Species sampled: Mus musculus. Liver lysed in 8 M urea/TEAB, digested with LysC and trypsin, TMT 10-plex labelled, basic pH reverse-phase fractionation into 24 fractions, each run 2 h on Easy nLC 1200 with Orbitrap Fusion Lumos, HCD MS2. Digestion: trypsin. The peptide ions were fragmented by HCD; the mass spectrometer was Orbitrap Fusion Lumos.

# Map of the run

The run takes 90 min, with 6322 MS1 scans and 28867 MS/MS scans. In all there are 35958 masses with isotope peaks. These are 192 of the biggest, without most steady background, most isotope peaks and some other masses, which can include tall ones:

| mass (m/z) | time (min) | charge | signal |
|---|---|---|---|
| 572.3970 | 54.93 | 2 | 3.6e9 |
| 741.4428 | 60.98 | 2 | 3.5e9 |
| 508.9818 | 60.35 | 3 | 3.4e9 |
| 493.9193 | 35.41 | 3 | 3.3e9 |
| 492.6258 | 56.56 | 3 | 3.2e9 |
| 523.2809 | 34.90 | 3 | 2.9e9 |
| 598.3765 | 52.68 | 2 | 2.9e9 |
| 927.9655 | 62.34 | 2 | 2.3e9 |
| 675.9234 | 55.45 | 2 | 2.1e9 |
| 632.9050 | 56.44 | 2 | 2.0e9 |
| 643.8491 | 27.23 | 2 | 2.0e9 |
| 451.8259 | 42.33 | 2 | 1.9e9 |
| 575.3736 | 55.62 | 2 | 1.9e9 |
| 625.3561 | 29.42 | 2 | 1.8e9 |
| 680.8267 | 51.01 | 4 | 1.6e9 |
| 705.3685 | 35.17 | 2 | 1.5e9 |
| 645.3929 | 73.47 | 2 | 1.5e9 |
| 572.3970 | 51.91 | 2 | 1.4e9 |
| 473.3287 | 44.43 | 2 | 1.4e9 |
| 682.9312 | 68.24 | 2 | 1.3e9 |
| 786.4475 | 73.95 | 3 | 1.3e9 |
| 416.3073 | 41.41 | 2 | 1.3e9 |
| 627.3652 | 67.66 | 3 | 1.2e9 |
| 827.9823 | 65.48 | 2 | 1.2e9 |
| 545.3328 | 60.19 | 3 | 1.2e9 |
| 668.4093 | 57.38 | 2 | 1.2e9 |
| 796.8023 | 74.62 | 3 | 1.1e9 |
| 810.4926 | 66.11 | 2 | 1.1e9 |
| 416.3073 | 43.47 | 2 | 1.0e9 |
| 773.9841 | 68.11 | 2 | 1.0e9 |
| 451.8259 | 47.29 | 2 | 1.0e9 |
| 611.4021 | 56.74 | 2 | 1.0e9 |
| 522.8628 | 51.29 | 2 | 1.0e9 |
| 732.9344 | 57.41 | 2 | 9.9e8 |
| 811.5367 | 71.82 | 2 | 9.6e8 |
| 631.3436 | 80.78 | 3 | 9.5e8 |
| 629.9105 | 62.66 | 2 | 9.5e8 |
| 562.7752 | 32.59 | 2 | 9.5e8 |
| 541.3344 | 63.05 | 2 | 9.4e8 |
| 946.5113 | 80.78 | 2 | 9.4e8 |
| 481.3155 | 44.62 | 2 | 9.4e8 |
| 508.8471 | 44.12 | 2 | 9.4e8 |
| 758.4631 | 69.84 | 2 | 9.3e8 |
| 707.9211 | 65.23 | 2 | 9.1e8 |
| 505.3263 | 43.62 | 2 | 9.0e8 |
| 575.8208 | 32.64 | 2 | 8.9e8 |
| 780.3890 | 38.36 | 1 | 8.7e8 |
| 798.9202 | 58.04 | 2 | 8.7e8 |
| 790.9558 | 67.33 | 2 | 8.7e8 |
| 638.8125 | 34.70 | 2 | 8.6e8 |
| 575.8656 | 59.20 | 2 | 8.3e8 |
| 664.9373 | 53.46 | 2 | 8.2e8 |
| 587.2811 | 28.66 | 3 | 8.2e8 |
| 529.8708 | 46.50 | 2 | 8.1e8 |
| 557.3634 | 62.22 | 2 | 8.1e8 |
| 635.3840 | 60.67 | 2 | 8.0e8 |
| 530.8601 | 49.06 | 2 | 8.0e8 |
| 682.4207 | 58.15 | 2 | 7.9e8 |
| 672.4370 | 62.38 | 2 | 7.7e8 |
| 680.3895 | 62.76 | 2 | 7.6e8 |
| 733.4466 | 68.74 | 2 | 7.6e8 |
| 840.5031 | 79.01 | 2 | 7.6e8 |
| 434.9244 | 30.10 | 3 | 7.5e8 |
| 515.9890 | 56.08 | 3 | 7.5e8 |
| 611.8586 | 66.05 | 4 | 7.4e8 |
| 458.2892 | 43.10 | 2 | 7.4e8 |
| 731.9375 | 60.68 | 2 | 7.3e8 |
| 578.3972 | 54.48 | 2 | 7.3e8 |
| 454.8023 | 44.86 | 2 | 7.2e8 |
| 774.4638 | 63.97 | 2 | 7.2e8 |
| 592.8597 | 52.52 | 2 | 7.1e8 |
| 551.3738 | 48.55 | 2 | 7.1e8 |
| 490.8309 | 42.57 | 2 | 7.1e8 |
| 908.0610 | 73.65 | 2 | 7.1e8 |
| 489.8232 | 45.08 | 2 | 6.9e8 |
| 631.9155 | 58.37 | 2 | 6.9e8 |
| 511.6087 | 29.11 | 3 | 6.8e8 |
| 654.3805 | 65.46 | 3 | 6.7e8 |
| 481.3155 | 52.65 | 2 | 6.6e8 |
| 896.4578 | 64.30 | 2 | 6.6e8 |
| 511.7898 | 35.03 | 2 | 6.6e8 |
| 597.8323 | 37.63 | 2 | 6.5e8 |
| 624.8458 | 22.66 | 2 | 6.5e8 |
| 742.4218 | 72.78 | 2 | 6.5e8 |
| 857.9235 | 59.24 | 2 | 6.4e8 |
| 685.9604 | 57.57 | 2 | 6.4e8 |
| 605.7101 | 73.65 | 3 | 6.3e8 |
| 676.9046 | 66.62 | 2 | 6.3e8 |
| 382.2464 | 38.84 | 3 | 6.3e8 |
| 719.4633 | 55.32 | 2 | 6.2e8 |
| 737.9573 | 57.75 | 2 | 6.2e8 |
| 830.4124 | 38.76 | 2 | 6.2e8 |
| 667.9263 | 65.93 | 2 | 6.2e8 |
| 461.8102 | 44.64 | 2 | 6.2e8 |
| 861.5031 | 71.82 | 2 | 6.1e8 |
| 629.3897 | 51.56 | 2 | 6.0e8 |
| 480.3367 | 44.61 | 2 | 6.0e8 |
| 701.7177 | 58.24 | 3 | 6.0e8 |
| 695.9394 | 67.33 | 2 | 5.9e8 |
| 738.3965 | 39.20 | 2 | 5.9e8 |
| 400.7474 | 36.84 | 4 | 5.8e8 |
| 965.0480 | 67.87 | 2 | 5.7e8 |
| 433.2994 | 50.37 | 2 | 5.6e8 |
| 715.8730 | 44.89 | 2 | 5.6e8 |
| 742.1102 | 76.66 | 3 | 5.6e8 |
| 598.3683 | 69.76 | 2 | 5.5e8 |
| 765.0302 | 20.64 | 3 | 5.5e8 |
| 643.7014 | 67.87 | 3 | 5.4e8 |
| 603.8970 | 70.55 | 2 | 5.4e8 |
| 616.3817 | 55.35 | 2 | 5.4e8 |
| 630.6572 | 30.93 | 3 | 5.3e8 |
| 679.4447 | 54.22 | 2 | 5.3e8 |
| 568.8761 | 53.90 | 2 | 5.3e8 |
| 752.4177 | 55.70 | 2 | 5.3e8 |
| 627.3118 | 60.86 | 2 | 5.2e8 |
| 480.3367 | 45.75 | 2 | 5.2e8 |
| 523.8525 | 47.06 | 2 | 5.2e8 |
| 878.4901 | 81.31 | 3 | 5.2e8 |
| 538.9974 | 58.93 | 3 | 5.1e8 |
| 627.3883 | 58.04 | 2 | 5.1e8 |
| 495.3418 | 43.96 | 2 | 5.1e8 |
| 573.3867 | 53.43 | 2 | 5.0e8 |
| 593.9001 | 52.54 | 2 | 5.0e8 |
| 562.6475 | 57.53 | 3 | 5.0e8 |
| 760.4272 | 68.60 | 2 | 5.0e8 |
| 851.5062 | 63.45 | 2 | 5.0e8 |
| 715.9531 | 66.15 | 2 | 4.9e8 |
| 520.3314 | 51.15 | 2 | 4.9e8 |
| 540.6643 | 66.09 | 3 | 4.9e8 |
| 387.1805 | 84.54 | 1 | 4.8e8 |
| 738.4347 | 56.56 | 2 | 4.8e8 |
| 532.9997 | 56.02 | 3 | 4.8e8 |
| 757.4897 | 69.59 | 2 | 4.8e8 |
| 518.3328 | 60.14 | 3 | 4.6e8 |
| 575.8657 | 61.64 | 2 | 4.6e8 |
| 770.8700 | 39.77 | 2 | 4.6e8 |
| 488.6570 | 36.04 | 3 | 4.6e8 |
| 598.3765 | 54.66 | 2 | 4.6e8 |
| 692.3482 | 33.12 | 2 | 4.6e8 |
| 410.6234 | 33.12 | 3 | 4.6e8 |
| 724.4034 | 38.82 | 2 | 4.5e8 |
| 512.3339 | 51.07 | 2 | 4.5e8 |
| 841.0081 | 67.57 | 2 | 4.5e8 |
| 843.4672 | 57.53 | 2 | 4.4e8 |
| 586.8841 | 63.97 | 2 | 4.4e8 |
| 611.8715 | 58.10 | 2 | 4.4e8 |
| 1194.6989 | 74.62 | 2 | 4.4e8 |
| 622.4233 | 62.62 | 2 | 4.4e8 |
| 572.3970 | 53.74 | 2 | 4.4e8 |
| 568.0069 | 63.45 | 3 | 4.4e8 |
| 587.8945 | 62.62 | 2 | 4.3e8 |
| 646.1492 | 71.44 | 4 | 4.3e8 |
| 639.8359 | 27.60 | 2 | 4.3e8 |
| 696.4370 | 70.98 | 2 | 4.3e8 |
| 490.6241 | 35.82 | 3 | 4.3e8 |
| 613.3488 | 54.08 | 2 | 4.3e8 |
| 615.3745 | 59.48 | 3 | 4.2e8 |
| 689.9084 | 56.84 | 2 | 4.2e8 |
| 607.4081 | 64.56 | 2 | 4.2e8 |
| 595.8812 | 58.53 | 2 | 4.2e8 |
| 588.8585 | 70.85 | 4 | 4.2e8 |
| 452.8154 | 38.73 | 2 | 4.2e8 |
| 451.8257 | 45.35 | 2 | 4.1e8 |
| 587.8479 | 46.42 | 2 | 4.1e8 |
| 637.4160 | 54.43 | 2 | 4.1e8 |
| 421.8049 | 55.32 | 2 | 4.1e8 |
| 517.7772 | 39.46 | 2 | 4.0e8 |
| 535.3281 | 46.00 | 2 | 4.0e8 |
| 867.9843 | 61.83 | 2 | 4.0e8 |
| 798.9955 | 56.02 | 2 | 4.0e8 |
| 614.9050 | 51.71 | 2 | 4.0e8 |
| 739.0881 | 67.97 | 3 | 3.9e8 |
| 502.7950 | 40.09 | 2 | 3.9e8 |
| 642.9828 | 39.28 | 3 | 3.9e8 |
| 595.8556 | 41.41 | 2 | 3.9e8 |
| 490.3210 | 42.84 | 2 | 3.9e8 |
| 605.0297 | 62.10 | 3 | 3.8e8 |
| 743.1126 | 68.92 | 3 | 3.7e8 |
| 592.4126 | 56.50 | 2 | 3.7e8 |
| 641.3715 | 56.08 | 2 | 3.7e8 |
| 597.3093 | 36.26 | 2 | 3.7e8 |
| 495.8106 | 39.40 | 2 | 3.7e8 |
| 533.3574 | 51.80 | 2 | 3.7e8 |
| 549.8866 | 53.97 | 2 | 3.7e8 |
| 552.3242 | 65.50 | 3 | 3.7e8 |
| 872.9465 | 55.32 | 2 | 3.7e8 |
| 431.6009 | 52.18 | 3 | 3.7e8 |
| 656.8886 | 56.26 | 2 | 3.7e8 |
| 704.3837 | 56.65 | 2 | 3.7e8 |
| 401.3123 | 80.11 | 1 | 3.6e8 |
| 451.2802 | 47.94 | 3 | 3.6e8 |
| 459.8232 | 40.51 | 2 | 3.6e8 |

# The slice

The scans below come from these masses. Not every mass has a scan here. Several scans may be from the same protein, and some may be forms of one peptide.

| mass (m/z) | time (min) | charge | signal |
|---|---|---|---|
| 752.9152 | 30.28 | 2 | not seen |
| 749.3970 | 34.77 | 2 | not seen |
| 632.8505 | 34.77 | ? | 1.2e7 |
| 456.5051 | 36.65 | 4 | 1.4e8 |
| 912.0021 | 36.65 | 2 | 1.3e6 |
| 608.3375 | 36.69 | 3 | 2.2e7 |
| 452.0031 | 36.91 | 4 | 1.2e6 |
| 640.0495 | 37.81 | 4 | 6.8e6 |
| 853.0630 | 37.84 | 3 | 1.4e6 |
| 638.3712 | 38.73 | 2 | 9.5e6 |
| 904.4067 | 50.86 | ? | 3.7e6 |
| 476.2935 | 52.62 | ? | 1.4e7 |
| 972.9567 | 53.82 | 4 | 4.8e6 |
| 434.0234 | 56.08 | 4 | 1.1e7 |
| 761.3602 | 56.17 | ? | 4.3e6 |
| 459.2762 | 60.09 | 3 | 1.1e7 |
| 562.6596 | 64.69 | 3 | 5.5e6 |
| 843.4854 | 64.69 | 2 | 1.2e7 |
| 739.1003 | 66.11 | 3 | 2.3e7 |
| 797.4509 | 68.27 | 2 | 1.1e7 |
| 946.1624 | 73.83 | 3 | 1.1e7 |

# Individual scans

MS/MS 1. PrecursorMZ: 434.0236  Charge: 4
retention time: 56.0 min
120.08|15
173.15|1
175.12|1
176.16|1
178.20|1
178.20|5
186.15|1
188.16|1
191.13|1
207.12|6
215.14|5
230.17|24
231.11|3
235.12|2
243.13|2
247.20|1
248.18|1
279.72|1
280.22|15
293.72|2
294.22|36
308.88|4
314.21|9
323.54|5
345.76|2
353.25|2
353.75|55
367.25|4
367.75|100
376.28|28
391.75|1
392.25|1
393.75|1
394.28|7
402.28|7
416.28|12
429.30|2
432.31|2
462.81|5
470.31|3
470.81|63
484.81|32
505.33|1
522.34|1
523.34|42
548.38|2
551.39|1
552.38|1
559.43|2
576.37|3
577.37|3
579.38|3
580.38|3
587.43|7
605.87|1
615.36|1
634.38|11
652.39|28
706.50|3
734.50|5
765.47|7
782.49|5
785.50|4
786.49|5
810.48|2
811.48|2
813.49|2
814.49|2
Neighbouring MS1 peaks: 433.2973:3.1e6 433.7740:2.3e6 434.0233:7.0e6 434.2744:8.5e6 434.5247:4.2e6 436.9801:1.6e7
Candidate sequences:
1) [TMT6plex]-K[TMT6plex]FPHLEFK[TMT6plex] [0.99]
Ions assigned:
mz,ion
376.28,y1
523.34,y2
652.39,y3
765.47,y4
587.43,b1
294.22,b1++
734.50,b2
367.75,b2++
416.28,b3++
484.81,b4++
323.54,b4+++
605.87,b6++
505.33,y2-H2O
634.38,y3-H2O
559.43,a1
706.50,a2
207.12,PH-CO internal
215.14,LE-CO internal
235.12,PH internal
243.13,LE internal
120.08,imm F
230.17,tag ion

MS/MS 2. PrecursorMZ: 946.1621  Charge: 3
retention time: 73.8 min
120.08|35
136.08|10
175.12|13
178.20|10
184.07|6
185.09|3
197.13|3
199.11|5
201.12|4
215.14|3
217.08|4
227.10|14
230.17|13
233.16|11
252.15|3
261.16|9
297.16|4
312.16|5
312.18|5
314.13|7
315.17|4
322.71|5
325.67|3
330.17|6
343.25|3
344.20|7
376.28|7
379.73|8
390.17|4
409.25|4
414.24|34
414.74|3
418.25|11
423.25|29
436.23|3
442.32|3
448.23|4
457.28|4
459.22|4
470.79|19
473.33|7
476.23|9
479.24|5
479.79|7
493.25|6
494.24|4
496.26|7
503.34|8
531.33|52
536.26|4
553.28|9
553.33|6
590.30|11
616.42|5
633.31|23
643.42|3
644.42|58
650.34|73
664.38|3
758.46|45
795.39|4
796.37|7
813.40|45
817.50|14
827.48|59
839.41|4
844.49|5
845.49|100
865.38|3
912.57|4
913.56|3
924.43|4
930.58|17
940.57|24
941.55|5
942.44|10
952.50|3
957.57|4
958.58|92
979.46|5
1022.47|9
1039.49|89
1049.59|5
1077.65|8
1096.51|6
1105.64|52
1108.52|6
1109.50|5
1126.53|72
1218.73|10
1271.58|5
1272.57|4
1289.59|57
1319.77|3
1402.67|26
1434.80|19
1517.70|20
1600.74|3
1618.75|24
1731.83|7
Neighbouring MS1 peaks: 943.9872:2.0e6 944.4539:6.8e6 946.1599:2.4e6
Candidate sequences:
1) [TMT6plex]-STLINSLFLTDLYSPEYPGPSHR [0.99]
Ions assigned:
mz,ion
175.12,y1
312.18,y2
496.26,y4
553.28,y5
650.34,y6
325.67,y6++
813.40,y7
942.44,y8
1039.49,y9
1126.53,y10
1289.59,y11
1402.67,y12
1517.70,y13
1618.75,y14
1731.83,y15
418.25,b2
531.33,b3
644.42,b4
758.46,b5
845.49,b6
958.58,b7
1105.64,b8
1218.73,b9
1319.77,b10
1434.80,b11
479.24,y4-NH3
536.26,y5-NH3
633.31,y6-NH3
795.39,y7-H2O
796.37,y7-NH3
924.43,y8-H2O
1022.47,y9-NH3
1108.52,y10-H2O
1109.50,y10-NH3
1271.58,y11-H2O
1272.57,y11-NH3
1600.74,y14-H2O
827.48,b6-H2O
940.57,b7-H2O
941.55,b7-NH3
503.34,a3
616.42,a4
817.50,a6
930.58,a7
1077.65,a8
185.09,SP internal
197.13,TL-H2O internal
199.11,PE-CO internal
201.12,SL internal
215.14,TL internal
217.08,TD internal
227.10,PE internal
233.16,LF-CO internal
261.16,LF internal
297.16,INS-H2O internal
312.16,LTD-H2O internal
314.13,SPE internal
315.17,INS internal
330.17,LTD internal
390.17,PEY internal
476.23,PGPSH internal
120.08,imm F
136.08,imm Y
230.17,tag ion

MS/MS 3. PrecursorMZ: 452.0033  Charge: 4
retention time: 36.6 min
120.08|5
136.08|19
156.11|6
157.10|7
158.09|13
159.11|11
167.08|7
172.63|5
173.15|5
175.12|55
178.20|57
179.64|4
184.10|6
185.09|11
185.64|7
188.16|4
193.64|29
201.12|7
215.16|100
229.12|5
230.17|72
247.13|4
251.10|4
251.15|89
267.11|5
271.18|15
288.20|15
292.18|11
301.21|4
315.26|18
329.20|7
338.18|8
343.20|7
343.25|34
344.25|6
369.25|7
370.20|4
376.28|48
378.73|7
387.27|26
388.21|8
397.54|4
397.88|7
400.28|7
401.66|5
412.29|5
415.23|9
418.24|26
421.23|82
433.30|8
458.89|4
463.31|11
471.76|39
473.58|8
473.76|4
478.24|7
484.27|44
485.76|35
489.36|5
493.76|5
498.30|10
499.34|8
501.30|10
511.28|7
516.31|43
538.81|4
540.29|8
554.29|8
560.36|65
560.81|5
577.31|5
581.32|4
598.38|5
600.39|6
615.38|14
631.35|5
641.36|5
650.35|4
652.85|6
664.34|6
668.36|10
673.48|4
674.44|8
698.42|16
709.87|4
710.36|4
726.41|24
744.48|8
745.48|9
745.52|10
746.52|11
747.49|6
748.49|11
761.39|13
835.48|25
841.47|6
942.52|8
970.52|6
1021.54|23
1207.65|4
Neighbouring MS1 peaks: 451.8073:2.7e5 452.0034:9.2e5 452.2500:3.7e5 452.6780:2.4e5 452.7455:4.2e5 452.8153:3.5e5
Candidate sequences:
1) [TMT6plex]-RDPSVGEHT[Dehydrated]VEVLR [0.90]
Ions assigned:
mz,ion
175.12,y1
288.20,y2
387.27,y3
516.31,y4
615.38,y5
698.42,y6
835.48,y7
418.24,y7++
1021.54,y9
511.28,y9++
560.81,y10++
1207.65,y11
652.85,y12++
710.36,y13++
193.64,b1++
501.30,b2
251.15,b2++
343.20,b4++
841.47,b6
970.52,b7
485.76,b7++
554.29,b8++
397.54,b9+++
709.87,b11++
473.58,b11+++
158.09,y1-NH3
271.18,y2-NH3
498.30,y4-H2O
473.76,y8-H2O++
484.27,b2-NH3
581.32,b3-NH3
668.36,b4-NH3
942.52,a7
157.10,VG internal
167.08,PS-H2O internal
185.09,PS internal
201.12,VE-CO internal
229.12,VE internal
267.11,EH internal
230.17,tag ion

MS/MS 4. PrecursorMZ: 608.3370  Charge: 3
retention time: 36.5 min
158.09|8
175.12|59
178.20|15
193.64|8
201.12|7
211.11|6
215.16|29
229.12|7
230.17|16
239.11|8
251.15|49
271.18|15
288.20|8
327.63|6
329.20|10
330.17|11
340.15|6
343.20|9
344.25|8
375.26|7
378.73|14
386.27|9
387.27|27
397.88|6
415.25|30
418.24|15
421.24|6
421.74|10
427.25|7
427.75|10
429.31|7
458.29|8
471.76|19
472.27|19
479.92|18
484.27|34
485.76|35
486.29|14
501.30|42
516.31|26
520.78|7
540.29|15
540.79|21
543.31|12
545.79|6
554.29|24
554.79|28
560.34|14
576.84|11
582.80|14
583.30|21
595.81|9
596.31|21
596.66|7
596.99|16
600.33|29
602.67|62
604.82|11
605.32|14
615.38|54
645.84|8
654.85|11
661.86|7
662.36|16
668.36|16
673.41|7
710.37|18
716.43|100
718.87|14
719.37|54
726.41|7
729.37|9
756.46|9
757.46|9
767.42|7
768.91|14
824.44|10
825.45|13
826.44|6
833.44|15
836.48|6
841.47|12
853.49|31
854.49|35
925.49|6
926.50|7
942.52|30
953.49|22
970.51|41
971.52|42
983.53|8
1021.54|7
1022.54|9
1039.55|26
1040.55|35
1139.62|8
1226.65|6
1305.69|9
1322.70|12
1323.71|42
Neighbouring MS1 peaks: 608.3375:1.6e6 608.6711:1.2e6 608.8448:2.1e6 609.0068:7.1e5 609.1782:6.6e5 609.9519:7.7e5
Against scan 3, this peptide measures about 18.01 Da heavier. Recurring here: scan 3's b7, b7++, b8++, y1, y2, y3, y4 and y5. Moved by the same mass, divided by the ion's charge: that scan's b11++ to 718.87, y6 to 716.43, y7 to 853.49, y7++ to 427.25, y9 to 1039.55.
Candidate sequences:
1) [TMT6plex]-RDPSVGEHTVEVLR [0.99]
Ions assigned:
mz,ion
175.12,y1
288.20,y2
387.27,y3
516.31,y4
615.38,y5
716.43,y6
853.49,y7
427.25,y7++
1039.55,y9
1322.70,y12
661.86,y12++
719.37,y13++
479.92,y13+++
386.27,b1
193.64,b1++
501.30,b2
251.15,b2++
343.20,b4++
841.47,b6
421.24,b6++
970.51,b7
485.76,b7++
554.29,b8++
604.82,b9++
718.87,b11++
158.09,y1-NH3
271.18,y2-NH3
418.24,y7-H2O++
1021.54,y9-H2O
484.27,b2-NH3
668.36,b4-NH3
767.42,b5-NH3
824.44,b6-NH3
953.49,b7-NH3
595.81,b9-H2O++
942.52,a7
201.12,TV internal
211.11,VE-H2O internal
229.12,VE internal
239.11,HT internal
330.17,TVE internal
230.17,tag ion
554.79,b8++ isotope
605.32,b9++ isotope
971.52,b7 isotope

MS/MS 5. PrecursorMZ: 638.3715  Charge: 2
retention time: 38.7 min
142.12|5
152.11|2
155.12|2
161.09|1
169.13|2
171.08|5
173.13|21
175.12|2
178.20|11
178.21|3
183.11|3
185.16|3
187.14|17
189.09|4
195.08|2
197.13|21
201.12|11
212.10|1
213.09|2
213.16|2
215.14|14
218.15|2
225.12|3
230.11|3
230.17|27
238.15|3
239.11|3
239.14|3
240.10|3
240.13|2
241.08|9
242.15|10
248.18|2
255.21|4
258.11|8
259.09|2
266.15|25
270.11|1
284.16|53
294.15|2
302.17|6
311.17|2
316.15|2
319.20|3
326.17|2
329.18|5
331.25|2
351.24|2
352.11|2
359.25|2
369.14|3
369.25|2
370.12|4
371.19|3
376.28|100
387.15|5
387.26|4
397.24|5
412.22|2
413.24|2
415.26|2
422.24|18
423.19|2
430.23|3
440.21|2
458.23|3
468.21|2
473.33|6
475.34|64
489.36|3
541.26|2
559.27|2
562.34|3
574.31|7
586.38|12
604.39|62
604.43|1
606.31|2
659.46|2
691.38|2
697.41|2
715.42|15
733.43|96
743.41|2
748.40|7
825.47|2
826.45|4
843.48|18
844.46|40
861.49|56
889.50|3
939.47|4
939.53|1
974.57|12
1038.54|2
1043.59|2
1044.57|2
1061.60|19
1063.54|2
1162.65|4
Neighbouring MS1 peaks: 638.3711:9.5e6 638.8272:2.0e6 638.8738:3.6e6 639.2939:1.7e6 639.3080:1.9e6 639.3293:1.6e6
Candidate sequences:
1) ITSLQEEVK[TMT6plex] [0.99]
Ions assigned:
mz,ion
376.28,y1
475.34,y2
604.39,y3
733.43,y4
861.49,y5
974.57,y6
1061.60,y7
1162.65,y8
215.14,b2
302.17,b3
415.26,b4
359.25,y1-NH3
586.38,y3-H2O
715.42,y4-H2O
843.48,y5-H2O
844.46,y5-NH3
422.24,y5-H2O++
1043.59,y7-H2O
1044.57,y7-NH3
197.13,b2-H2O
284.16,b3-H2O
397.24,b4-H2O
187.14,a2
387.26,a4
161.09,TS-CO internal
171.08,TS-H2O internal
173.13,SL-CO internal
183.11,SL-H2O internal
189.09,TS internal
201.12,SL internal
230.11,QE-CO internal
240.10,QE-H2O internal
241.08,EE-H2O internal
242.15,LQ internal
258.11,QE internal
259.09,EE internal
311.17,SLQ-H2O internal
329.18,SLQ internal
369.14,QEE-H2O internal
371.19,LQE internal
387.15,QEE internal
430.23,TSLQ internal
458.23,SLQE internal
230.17,tag ion

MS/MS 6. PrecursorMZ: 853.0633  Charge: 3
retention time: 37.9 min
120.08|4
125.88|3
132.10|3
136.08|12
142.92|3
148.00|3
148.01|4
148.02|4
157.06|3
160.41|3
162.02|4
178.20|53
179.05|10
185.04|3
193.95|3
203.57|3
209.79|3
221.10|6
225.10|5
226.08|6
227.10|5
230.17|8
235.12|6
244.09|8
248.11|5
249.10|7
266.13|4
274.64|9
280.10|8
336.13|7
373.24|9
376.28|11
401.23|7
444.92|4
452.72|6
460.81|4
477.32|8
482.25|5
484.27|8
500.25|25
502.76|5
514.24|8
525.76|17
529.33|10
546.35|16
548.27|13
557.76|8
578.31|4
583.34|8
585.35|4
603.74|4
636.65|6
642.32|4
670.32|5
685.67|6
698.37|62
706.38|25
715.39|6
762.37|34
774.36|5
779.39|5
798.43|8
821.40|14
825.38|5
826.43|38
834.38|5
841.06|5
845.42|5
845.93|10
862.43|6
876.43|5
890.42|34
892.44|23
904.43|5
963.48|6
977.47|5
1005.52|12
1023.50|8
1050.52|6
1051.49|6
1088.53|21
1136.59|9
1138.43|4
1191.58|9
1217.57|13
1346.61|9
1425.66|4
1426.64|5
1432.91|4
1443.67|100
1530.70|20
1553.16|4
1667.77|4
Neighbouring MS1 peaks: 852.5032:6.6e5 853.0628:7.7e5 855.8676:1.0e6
Candidate sequences:
1) [TMT6plex]-GNM[Oxidation]VDQHSPEEGTRPHFITC[Carbamidomethyl] [0.99]
Ions assigned:
mz,ion
179.05,y1
280.10,y2
774.36,y6
1088.53,y9
1217.57,y10
1346.61,y11
1443.67,y12
1530.70,y13
834.38,y14++
401.23,b2
548.27,b3
762.37,b5
890.42,b6
514.24,b7++
557.76,b8++
1425.66,y12-H2O
1426.64,y12-NH3
825.38,y14-H2O++
484.27,b3-CH4SO
583.34,b4-CH4SO
698.37,b5-CH4SO
826.43,b6-CH4SO
963.48,b7-CH4SO
1050.52,b8-CH4SO
373.24,a2
862.43,a6
670.32,PEEGTR internal
120.08,imm F
230.17,tag ion

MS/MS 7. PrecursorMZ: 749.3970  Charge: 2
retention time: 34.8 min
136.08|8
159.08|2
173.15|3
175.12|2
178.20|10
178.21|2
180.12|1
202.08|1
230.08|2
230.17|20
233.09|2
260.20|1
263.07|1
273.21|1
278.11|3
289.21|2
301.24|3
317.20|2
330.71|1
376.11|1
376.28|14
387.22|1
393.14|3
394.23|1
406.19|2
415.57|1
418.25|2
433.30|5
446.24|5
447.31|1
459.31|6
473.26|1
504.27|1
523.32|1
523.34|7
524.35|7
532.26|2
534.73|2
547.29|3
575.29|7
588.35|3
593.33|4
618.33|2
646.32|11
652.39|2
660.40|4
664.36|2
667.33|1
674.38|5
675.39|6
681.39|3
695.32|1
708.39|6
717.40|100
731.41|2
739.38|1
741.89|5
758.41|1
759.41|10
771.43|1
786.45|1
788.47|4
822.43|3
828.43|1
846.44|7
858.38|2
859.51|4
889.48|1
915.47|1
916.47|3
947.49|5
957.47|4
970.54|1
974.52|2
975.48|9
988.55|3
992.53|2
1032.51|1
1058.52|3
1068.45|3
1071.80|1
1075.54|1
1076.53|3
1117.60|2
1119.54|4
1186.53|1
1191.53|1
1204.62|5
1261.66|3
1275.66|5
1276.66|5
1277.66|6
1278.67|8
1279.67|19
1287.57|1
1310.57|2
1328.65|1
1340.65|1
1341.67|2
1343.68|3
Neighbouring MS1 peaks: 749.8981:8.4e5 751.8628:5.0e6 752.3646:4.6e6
Candidate sequences:
1) [TMT6plex]-SEEALSEM[Oxidation]K[TMT6plex] [0.99]
Ions assigned:
mz,ion
376.28,y1
523.32,y2
739.38,y4
317.20,b1
446.24,b2
575.29,b3
646.32,b4
759.41,b5
846.44,b6
975.48,b7
459.31,y2-CH4SO
588.35,y3-CH4SO
675.39,y4-CH4SO
788.47,y5-CH4SO
859.51,y6-CH4SO
988.55,y7-CH4SO
1117.60,y8-CH4SO
828.43,b6-H2O
957.47,b7-H2O
1058.52,b8-CH4SO
289.21,a1
418.25,a2
547.29,a3
618.33,a4
731.41,a5
947.49,a7
717.40,prec-CH4SO++
230.17,tag ion

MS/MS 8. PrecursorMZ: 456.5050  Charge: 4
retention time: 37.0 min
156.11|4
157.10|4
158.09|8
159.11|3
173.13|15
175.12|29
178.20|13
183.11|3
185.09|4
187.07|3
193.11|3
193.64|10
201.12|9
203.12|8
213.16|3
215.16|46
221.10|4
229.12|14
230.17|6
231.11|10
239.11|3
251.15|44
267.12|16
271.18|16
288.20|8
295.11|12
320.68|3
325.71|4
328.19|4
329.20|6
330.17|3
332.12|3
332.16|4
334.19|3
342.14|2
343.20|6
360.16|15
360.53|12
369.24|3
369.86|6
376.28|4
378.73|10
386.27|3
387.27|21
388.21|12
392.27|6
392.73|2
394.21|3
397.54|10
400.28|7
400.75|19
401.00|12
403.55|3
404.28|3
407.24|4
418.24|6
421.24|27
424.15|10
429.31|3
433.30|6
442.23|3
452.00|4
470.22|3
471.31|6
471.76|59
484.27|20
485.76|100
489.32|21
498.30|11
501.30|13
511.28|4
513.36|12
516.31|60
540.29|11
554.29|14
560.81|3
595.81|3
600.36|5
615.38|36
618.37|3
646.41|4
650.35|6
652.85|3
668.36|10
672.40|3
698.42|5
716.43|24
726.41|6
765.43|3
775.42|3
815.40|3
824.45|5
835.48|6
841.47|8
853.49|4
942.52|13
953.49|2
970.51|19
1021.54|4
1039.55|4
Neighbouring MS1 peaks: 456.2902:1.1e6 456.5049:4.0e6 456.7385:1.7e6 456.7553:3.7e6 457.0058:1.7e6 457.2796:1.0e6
Same neutral mass as scan 4, in a different charge state. Recurring here: scan 4's y1, y2, y3, y4, y5, y6, y7 and y9.
Candidate sequences:
1) [TMT6plex]-RDPSVGEHTVEVLR [0.99]
Ions assigned:
mz,ion
175.12,y1
288.20,y2
387.27,y3
516.31,y4
615.38,y5
716.43,y6
853.49,y7
1039.55,y9
386.27,b1
193.64,b1++
501.30,b2
251.15,b2++
343.20,b4++
392.73,b5++
841.47,b6
421.24,b6++
970.51,b7
485.76,b7++
554.29,b8++
369.86,b8+++
403.55,b9+++
158.09,y1-NH3
271.18,y2-NH3
498.30,y4-H2O
698.42,y6-H2O
835.48,y7-H2O
418.24,y7-H2O++
1021.54,y9-H2O
511.28,y9-H2O++
560.81,y10-H2O++
652.85,y12-H2O++
484.27,b2-NH3
668.36,b4-NH3
334.19,b4-H2O++
824.45,b6-NH3
953.49,b7-NH3
595.81,b9-H2O++
942.52,a7
452.00,prec-H2O++++
157.10,VG internal
173.13,TV-CO internal
183.11,TV-H2O internal
185.09,PS internal
187.07,GE internal
201.12,TV internal
213.16,VL internal
221.10,HT-H2O internal
229.12,VE internal
239.11,HT internal
328.19,VEV internal
330.17,TVE internal
470.22,PSVGE internal
230.17,tag ion

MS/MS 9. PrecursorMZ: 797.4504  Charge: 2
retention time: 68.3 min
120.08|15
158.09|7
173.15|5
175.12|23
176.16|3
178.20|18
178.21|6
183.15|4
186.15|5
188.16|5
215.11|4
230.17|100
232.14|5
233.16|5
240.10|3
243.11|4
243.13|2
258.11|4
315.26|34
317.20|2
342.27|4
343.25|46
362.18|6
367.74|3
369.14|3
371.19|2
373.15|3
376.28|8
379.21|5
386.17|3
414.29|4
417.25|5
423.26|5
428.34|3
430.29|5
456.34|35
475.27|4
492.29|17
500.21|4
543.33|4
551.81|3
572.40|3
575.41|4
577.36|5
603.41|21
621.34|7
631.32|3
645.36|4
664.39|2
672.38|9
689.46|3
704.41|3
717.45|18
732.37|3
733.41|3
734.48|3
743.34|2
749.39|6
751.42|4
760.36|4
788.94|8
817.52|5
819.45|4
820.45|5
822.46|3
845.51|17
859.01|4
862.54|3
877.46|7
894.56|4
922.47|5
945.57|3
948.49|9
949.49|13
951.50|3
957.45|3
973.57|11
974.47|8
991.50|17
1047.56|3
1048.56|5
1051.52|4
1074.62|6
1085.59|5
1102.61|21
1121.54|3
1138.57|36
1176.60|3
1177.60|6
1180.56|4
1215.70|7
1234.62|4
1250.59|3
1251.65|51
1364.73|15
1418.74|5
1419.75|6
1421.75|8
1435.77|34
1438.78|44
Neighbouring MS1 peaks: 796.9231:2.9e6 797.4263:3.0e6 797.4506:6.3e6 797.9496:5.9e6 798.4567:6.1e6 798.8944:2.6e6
Candidate sequences:
1) [TMT6plex]-ILFNQQELFGR [0.99]
Ions assigned:
mz,ion
175.12,y1
232.14,y2
379.21,y3
492.29,y4
621.34,y5
749.39,y6
877.46,y7
991.50,y8
1138.57,y9
1251.65,y10
343.25,b1
456.34,b2
603.41,b3
717.45,b4
845.51,b5
973.57,b6
1102.61,b7
1215.70,b8
158.09,y1-NH3
215.11,y2-NH3
362.18,y3-NH3
475.27,y4-NH3
732.37,y6-NH3
974.47,y8-NH3
1121.54,y9-NH3
1234.62,y10-NH3
1085.59,b7-NH3
315.26,a1
428.34,a2
575.41,a3
689.46,a4
817.52,a5
945.57,a6
1074.62,a7
788.94,prec-NH3++
240.10,QE-H2O internal
243.11,NQ internal
243.13,EL internal
258.11,QE internal
371.19,QEL internal
386.17,QQE internal
500.21,NQQE internal
120.08,imm F
230.17,tag ion
Further peaks fit a co-eluting peptide: [TMT6plex]-IAEEFEVELER/2 at m/z 796.92, with b2 414.29, y3 417.25, b3 543.33, y5 645.36, b4 672.38, b5 819.45, b6 948.49, b7 1047.56, b8 1176.60, y10 1250.59

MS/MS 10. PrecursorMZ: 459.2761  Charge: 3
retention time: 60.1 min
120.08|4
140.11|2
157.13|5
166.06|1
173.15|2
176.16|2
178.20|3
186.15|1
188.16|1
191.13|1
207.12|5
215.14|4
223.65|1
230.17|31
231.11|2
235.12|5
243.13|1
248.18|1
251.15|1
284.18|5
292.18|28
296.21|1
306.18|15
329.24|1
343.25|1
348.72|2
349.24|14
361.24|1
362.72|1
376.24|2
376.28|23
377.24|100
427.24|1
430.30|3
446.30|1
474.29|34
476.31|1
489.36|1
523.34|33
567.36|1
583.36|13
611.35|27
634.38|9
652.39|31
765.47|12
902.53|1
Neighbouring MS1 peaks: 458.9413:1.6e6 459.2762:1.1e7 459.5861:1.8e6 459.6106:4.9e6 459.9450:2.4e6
Relative to scan 1, the neutral mass is about 357.26 Da lighter. The peaks in common include scan 1's y1, y2, y3 and y4. Moved by the same mass, divided by the ion's charge: that scan's b2 to 377.24 (b1 here), b4++ to 306.18 (b3++ here), b6++ to 427.24 (b5++ here).
Candidate sequences:
1) [TMT6plex]-FPHLEFK[TMT6plex] [0.99]
Ions assigned:
mz,ion
376.28,y1
523.34,y2
652.39,y3
765.47,y4
902.53,y5
377.24,b1
474.29,b2
611.35,b3
306.18,b3++
362.72,b4++
427.24,b5++
634.38,y3-H2O
349.24,a1
446.30,a2
583.36,a3
207.12,PH-CO internal
215.14,LE-CO internal
235.12,PH internal
243.13,LE internal
251.15,HL internal
120.08,imm F
230.17,tag ion

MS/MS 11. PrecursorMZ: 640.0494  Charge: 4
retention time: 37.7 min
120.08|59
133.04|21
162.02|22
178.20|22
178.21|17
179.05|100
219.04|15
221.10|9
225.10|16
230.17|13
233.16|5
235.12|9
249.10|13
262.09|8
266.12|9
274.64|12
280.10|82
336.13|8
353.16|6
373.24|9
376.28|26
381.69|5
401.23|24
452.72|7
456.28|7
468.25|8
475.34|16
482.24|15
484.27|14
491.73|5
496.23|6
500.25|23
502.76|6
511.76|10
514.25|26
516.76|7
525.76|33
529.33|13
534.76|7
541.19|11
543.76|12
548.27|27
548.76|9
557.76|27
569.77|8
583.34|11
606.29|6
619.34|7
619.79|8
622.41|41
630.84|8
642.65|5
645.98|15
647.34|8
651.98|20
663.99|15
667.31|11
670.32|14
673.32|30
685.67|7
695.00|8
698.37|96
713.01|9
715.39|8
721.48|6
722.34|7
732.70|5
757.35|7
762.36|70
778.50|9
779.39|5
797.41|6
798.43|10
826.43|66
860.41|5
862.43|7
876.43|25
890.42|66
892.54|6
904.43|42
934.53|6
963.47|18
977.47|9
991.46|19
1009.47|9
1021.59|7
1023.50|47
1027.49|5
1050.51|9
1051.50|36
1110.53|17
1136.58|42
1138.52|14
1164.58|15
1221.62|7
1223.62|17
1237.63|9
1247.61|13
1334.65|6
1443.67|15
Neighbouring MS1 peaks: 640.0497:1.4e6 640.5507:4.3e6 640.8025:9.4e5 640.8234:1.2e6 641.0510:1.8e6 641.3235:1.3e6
Same neutral mass as scan 6, in a different charge state and at about the same time. The peaks in common include scan 6's b3, b5, b6, b7++, b8++, y1, y2 and y12.
Candidate sequences:
1) [TMT6plex]-GNM[Oxidation]VDQHSPEEGTRPHFITC[Carbamidomethyl] [0.99]
Ions assigned:
mz,ion
179.05,y1
280.10,y2
1443.67,y12
722.34,y12++
401.23,b2
548.27,b3
647.34,b4
762.36,b5
890.42,b6
1027.49,b7
514.25,b7++
557.76,b8++
606.29,b9++
1009.47,b16++
673.32,b16+++
262.09,y2-H2O
757.35,y13-NH3++
484.27,b3-CH4SO
583.34,b4-CH4SO
698.37,b5-CH4SO
826.43,b6-CH4SO
1050.51,b8-CH4SO
548.76,b8-H2O++
373.24,a2
619.34,a4
862.43,a6
353.16,QHS internal
670.32,PEEGTR internal
120.08,imm F
133.04,imm C(cam)
230.17,tag ion

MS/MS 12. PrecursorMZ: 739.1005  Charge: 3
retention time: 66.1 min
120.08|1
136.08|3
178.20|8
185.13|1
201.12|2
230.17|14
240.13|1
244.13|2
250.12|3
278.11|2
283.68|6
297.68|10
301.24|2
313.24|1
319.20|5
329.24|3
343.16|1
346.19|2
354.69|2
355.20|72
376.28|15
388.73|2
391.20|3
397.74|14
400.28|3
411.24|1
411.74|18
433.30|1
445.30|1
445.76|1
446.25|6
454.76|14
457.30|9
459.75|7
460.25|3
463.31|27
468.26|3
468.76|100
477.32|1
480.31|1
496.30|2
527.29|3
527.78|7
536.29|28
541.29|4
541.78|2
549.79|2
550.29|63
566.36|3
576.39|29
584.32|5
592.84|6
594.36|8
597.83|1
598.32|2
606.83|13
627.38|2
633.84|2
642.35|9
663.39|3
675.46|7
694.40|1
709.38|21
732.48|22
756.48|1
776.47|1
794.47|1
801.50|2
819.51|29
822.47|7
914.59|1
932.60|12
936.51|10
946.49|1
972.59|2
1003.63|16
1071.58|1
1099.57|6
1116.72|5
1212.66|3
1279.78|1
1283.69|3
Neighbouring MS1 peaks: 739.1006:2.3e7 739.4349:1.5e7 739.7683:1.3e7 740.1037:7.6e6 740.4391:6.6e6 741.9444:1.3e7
Candidate sequences:
1) [TMT6plex]-VAGHDINYLALSGVLSK[TMT6plex] [0.99]
Ions assigned:
mz,ion
376.28,y1
463.31,y2
576.39,y3
675.46,y4
732.48,y5
819.51,y6
932.60,y7
1003.63,y8
1116.72,y9
1279.78,y10
329.24,b1
400.28,b2
457.30,b3
594.36,b4
297.68,b4++
709.38,b5
355.20,b5++
822.47,b6
411.74,b6++
936.51,b7
468.76,b7++
1099.57,b8
550.29,b8++
1212.66,b9
606.83,b9++
1283.69,b10
642.35,b10++
445.30,y2-H2O
801.50,y6-H2O
914.59,y7-H2O
346.19,b5-H2O++
459.75,b7-H2O++
460.25,b7-NH3++
541.29,b8-H2O++
541.78,b8-NH3++
597.83,b9-H2O++
598.32,b9-NH3++
633.84,b10-NH3++
301.24,a1
566.36,a4
794.47,a6
1071.58,a8
185.13,LA internal
201.12,LS internal
244.13,SGV internal
250.12,NY-CO internal
278.11,NY internal
343.16,DIN internal
391.20,INY internal
136.08,imm Y
230.17,tag ion
Further peaks fit a co-eluting peptide: [TMT6plex]-IHFPLATYAPVISAEK[TMT6plex]/3 at m/z 739.10, with b2 480.31, b3 627.38, y4 663.39, y5 776.47, y7 972.59

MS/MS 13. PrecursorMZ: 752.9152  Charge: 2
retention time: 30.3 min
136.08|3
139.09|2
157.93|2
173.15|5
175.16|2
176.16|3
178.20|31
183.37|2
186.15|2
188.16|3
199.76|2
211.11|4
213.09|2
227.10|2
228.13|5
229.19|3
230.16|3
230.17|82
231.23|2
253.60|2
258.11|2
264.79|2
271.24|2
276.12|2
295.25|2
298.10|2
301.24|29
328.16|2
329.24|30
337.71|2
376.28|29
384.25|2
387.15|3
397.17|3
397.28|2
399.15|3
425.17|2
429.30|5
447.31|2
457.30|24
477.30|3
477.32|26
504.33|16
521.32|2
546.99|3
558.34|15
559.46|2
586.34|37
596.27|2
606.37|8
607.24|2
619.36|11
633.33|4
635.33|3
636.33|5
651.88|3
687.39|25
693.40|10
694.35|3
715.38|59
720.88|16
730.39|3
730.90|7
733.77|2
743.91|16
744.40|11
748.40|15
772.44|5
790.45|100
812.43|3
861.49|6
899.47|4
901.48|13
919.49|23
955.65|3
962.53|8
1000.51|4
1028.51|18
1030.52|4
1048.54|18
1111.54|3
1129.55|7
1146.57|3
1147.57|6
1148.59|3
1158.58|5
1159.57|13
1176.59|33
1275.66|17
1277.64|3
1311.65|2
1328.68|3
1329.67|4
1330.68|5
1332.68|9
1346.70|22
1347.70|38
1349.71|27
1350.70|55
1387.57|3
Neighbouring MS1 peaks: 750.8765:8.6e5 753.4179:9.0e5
Candidate sequences:
1) [TMT6plex]-VQEEPSETK[TMT6plex] [0.99]
Ions assigned:
mz,ion
376.28,y1
477.32,y2
606.37,y3
693.40,y4
790.45,y5
919.49,y6
1048.54,y7
1176.59,y8
329.24,b1
457.30,b2
586.34,b3
715.38,b4
812.43,b5
899.47,b6
1028.51,b7
1129.55,b8
772.44,y5-H2O
901.48,y6-H2O
1030.52,y7-H2O
1158.58,y8-H2O
1159.57,y8-NH3
1111.54,b8-H2O
301.24,a1
429.30,a2
558.34,a3
687.39,a4
1000.51,a7
743.91,prec-H2O++
744.40,prec-NH3++
227.10,EP internal
258.11,QE internal
387.15,QEE internal
230.17,tag ion

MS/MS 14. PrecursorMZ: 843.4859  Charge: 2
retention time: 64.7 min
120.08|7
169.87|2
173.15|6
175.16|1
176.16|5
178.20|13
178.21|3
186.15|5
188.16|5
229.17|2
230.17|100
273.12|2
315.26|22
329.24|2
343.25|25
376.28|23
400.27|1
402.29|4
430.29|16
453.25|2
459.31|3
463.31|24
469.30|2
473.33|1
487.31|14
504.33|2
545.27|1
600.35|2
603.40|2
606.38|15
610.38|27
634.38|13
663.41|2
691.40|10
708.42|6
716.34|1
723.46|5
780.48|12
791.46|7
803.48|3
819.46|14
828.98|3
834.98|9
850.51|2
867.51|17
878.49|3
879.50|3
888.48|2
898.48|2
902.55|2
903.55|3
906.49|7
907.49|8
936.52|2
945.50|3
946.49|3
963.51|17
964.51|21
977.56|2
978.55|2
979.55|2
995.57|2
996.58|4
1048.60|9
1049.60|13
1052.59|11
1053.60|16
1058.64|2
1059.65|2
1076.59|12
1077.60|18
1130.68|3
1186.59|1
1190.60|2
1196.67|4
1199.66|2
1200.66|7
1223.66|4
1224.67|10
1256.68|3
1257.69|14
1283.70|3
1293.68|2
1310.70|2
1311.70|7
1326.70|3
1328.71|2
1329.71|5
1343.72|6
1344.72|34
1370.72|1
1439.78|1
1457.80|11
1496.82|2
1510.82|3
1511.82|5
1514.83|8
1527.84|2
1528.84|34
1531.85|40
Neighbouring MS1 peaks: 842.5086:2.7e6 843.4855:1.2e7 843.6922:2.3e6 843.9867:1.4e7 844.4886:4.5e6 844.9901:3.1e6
Candidate sequences:
1) [TMT6plex]-LSGFGQSGIFSK[TMT6plex] [0.99]
Ions assigned:
mz,ion
376.28,y1
463.31,y2
610.38,y3
723.46,y4
780.48,y5
867.51,y6
995.57,y7
1052.59,y8
1199.66,y9
1256.68,y10
1343.72,y11
343.25,b1
430.29,b2
487.31,b3
634.38,b4
691.40,b5
819.46,b6
906.49,b7
963.51,b8
1076.59,b9
1223.66,b10
1310.70,b11
977.56,y7-H2O
978.55,y7-NH3
469.30,b3-H2O
888.48,b7-H2O
945.50,b8-H2O
315.26,a1
402.29,a2
459.31,a3
606.38,a4
663.41,a5
791.46,a6
878.49,a7
1048.60,a9
273.12,GQS internal
120.08,imm F
230.17,tag ion
907.49,b7 isotope
946.49,b8-H2O isotope
979.55,y7-NH3 isotope

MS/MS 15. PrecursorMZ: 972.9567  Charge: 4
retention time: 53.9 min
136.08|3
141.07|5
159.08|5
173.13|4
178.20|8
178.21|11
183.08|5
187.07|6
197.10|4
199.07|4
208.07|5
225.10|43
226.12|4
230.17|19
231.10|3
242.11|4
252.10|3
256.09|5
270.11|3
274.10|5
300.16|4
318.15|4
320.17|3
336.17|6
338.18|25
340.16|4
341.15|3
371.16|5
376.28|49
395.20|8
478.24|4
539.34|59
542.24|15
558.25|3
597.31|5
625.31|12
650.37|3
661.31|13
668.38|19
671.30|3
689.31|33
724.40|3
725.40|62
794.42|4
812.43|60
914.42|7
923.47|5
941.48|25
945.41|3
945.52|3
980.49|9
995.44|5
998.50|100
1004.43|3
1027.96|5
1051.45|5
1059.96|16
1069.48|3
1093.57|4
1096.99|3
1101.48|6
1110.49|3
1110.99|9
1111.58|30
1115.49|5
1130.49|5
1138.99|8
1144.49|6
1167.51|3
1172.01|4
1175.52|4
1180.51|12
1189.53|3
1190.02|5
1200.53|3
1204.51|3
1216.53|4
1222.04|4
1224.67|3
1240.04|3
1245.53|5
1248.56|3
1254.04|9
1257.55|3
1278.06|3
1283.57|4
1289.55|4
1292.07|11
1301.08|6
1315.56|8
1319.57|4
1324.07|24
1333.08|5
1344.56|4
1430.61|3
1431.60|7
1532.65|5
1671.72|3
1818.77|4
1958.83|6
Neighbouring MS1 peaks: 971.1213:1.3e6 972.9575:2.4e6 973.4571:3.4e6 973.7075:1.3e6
Candidate sequences:
1) SHLGM[Oxidation]FPQNSTSEANRDTETGTEASILGESGEYK[TMT6plex] [0.99]
Ions assigned:
mz,ion
376.28,y1
539.34,y2
668.38,y3
725.40,y4
812.43,y5
941.48,y6
998.50,y7
1111.58,y8
1224.67,y9
225.10,b2
338.18,b3
395.20,b4
542.24,b5
689.31,b6
914.42,b8
1115.49,b10
558.25,b10++
1216.53,b11
995.44,b18++
1059.96,b19++
1110.49,b20++
1138.99,b21++
1189.53,b22++
1254.04,b23++
1289.55,b24++
1333.08,b25++
650.37,y3-H2O
794.42,y5-H2O
923.47,y6-H2O
980.49,y7-H2O
1093.57,y8-H2O
320.17,b3-H2O
478.24,b5-CH4SO
625.31,b6-CH4SO
671.30,b6-H2O
1051.45,b19-NH3++
1101.48,b20-H2O++
1130.49,b21-NH3++
1180.51,b22-H2O++
1245.53,b23-NH3++
1324.07,b25-H2O++
197.10,a2
661.31,a6
141.07,TG-H2O internal
159.08,TG internal
187.07,GE internal
226.12,PQ internal
231.10,TE internal
256.09,GES-H2O internal
274.10,GES internal
300.16,LGE internal
318.15,LGM[Oxidation] internal
340.16,PQN internal
136.08,imm Y
230.17,tag ion
1190.02,b22++ isotope

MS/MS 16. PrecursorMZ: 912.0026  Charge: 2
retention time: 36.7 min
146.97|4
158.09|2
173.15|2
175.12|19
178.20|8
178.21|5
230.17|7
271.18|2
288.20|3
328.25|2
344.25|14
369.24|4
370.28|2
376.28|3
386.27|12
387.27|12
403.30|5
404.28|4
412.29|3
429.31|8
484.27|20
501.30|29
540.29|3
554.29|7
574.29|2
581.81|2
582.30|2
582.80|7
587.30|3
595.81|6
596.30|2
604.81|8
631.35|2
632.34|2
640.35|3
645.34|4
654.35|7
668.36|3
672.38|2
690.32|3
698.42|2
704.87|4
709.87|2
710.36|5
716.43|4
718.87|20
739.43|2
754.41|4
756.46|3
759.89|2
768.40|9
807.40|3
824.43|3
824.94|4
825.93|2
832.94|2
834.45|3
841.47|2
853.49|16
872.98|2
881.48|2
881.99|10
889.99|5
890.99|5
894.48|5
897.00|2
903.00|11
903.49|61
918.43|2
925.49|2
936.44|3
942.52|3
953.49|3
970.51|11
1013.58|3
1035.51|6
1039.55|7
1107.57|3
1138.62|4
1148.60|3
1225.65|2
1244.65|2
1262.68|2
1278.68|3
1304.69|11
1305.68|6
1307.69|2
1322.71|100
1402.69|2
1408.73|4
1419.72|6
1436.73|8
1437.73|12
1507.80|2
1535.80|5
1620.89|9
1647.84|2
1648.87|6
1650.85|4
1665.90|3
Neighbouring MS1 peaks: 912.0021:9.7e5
Same neutral mass as scan 8, at another charge and at about the same time. Recurring here: that scan's b7, b8++, y1, y2, y3, y6, y7 and y9.
Candidate sequences:
1) [TMT6plex]-RDPSVGEHTVEVLR [0.99]
Ions assigned:
mz,ion
175.12,y1
288.20,y2
387.27,y3
716.43,y6
853.49,y7
1039.55,y9
1138.62,y10
1225.65,y11
1322.71,y12
1437.73,y13
386.27,b1
501.30,b2
841.47,b6
970.51,b7
1107.57,b8
554.29,b8++
604.81,b9++
1307.69,b10
654.35,b10++
1436.73,b11
718.87,b11++
1535.80,b12
768.40,b12++
1648.87,b13
824.94,b13++
158.09,y1-NH3
271.18,y2-NH3
698.42,y6-H2O
1304.69,y12-H2O
1305.68,y12-NH3
484.27,b2-NH3
668.36,b4-NH3
953.49,b7-NH3
595.81,b9-H2O++
596.30,b9-NH3++
645.34,b10-H2O++
709.87,b11-H2O++
710.36,b11-NH3++
759.89,b12-NH3++
942.52,a7
1408.73,a11
1507.80,a12
1620.89,a13
903.00,prec-H2O++
903.49,prec-NH3++
230.17,tag ion

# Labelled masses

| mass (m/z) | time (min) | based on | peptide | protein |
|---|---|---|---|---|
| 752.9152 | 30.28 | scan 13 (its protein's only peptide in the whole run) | [TMT6plex]-VQEEPSETK[TMT6plex] | Anks1a (rests on one peptide) |
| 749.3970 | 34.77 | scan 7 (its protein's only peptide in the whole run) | [TMT6plex]-SEEALSEM[Oxidation]K[TMT6plex] | Rai14 (rests on one peptide) |
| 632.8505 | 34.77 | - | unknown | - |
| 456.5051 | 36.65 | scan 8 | [TMT6plex]-RDPSVGEHTVEVLR | Amacr |
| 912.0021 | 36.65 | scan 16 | [TMT6plex]-RDPSVGEHTVEVLR | Amacr |
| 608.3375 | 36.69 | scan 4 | [TMT6plex]-RDPSVGEHTVEVLR | Amacr |
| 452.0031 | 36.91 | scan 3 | [TMT6plex]-RDPSVGEHT[Dehydrated]VEVLR | Amacr |
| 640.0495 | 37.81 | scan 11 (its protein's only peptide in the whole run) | [TMT6plex]-GNM[Oxidation]VDQHSPEEGTRPHFITC[Carbamidomethyl] | Scly (rests on one peptide) |
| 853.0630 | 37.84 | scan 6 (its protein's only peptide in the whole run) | [TMT6plex]-GNM[Oxidation]VDQHSPEEGTRPHFITC[Carbamidomethyl] | Scly (rests on one peptide) |
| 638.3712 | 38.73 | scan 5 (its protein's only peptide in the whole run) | ITSLQEEVK[TMT6plex] | Rock1 (rests on one peptide) |
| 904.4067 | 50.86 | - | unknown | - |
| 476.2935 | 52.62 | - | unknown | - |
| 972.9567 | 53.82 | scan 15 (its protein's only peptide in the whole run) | SHLGM[Oxidation]FPQNSTSEANRDTETGTEASILGESGEYK[TMT6plex] | Ptrh2 (rests on one peptide) |
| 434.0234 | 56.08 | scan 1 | [TMT6plex]-K[TMT6plex]FPHLEFK[TMT6plex] | Hmbs |
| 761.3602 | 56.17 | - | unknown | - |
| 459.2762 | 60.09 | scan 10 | [TMT6plex]-FPHLEFK[TMT6plex] | Hmbs |
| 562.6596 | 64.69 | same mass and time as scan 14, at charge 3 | [TMT6plex]-LSGFGQSGIFSK[TMT6plex] | Amacr |
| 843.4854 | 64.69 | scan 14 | [TMT6plex]-LSGFGQSGIFSK[TMT6plex] | Amacr |
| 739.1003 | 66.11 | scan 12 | [TMT6plex]-VAGHDINYLALSGVLSK[TMT6plex] | Amacr |
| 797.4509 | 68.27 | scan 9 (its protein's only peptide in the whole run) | [TMT6plex]-ILFNQQELFGR | Inhca (rests on one peptide) |
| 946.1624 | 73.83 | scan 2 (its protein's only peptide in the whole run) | [TMT6plex]-STLINSLFLTDLYSPEYPGPSHR | Septin7 (rests on one peptide) |

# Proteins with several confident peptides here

- Scans 1 and 10: 2 peptides of Porphobilinogen deaminase (Hmbs, P22907). These scans cover residues 157-164 of its 361 residues.
- Scans 3, 4, 8, 12, 14 and 16: 3 peptides of Alpha-methylacyl-CoA racemase (Amacr, O09174). These scans cover residues 106-134 and 341-354 of its 381 residues.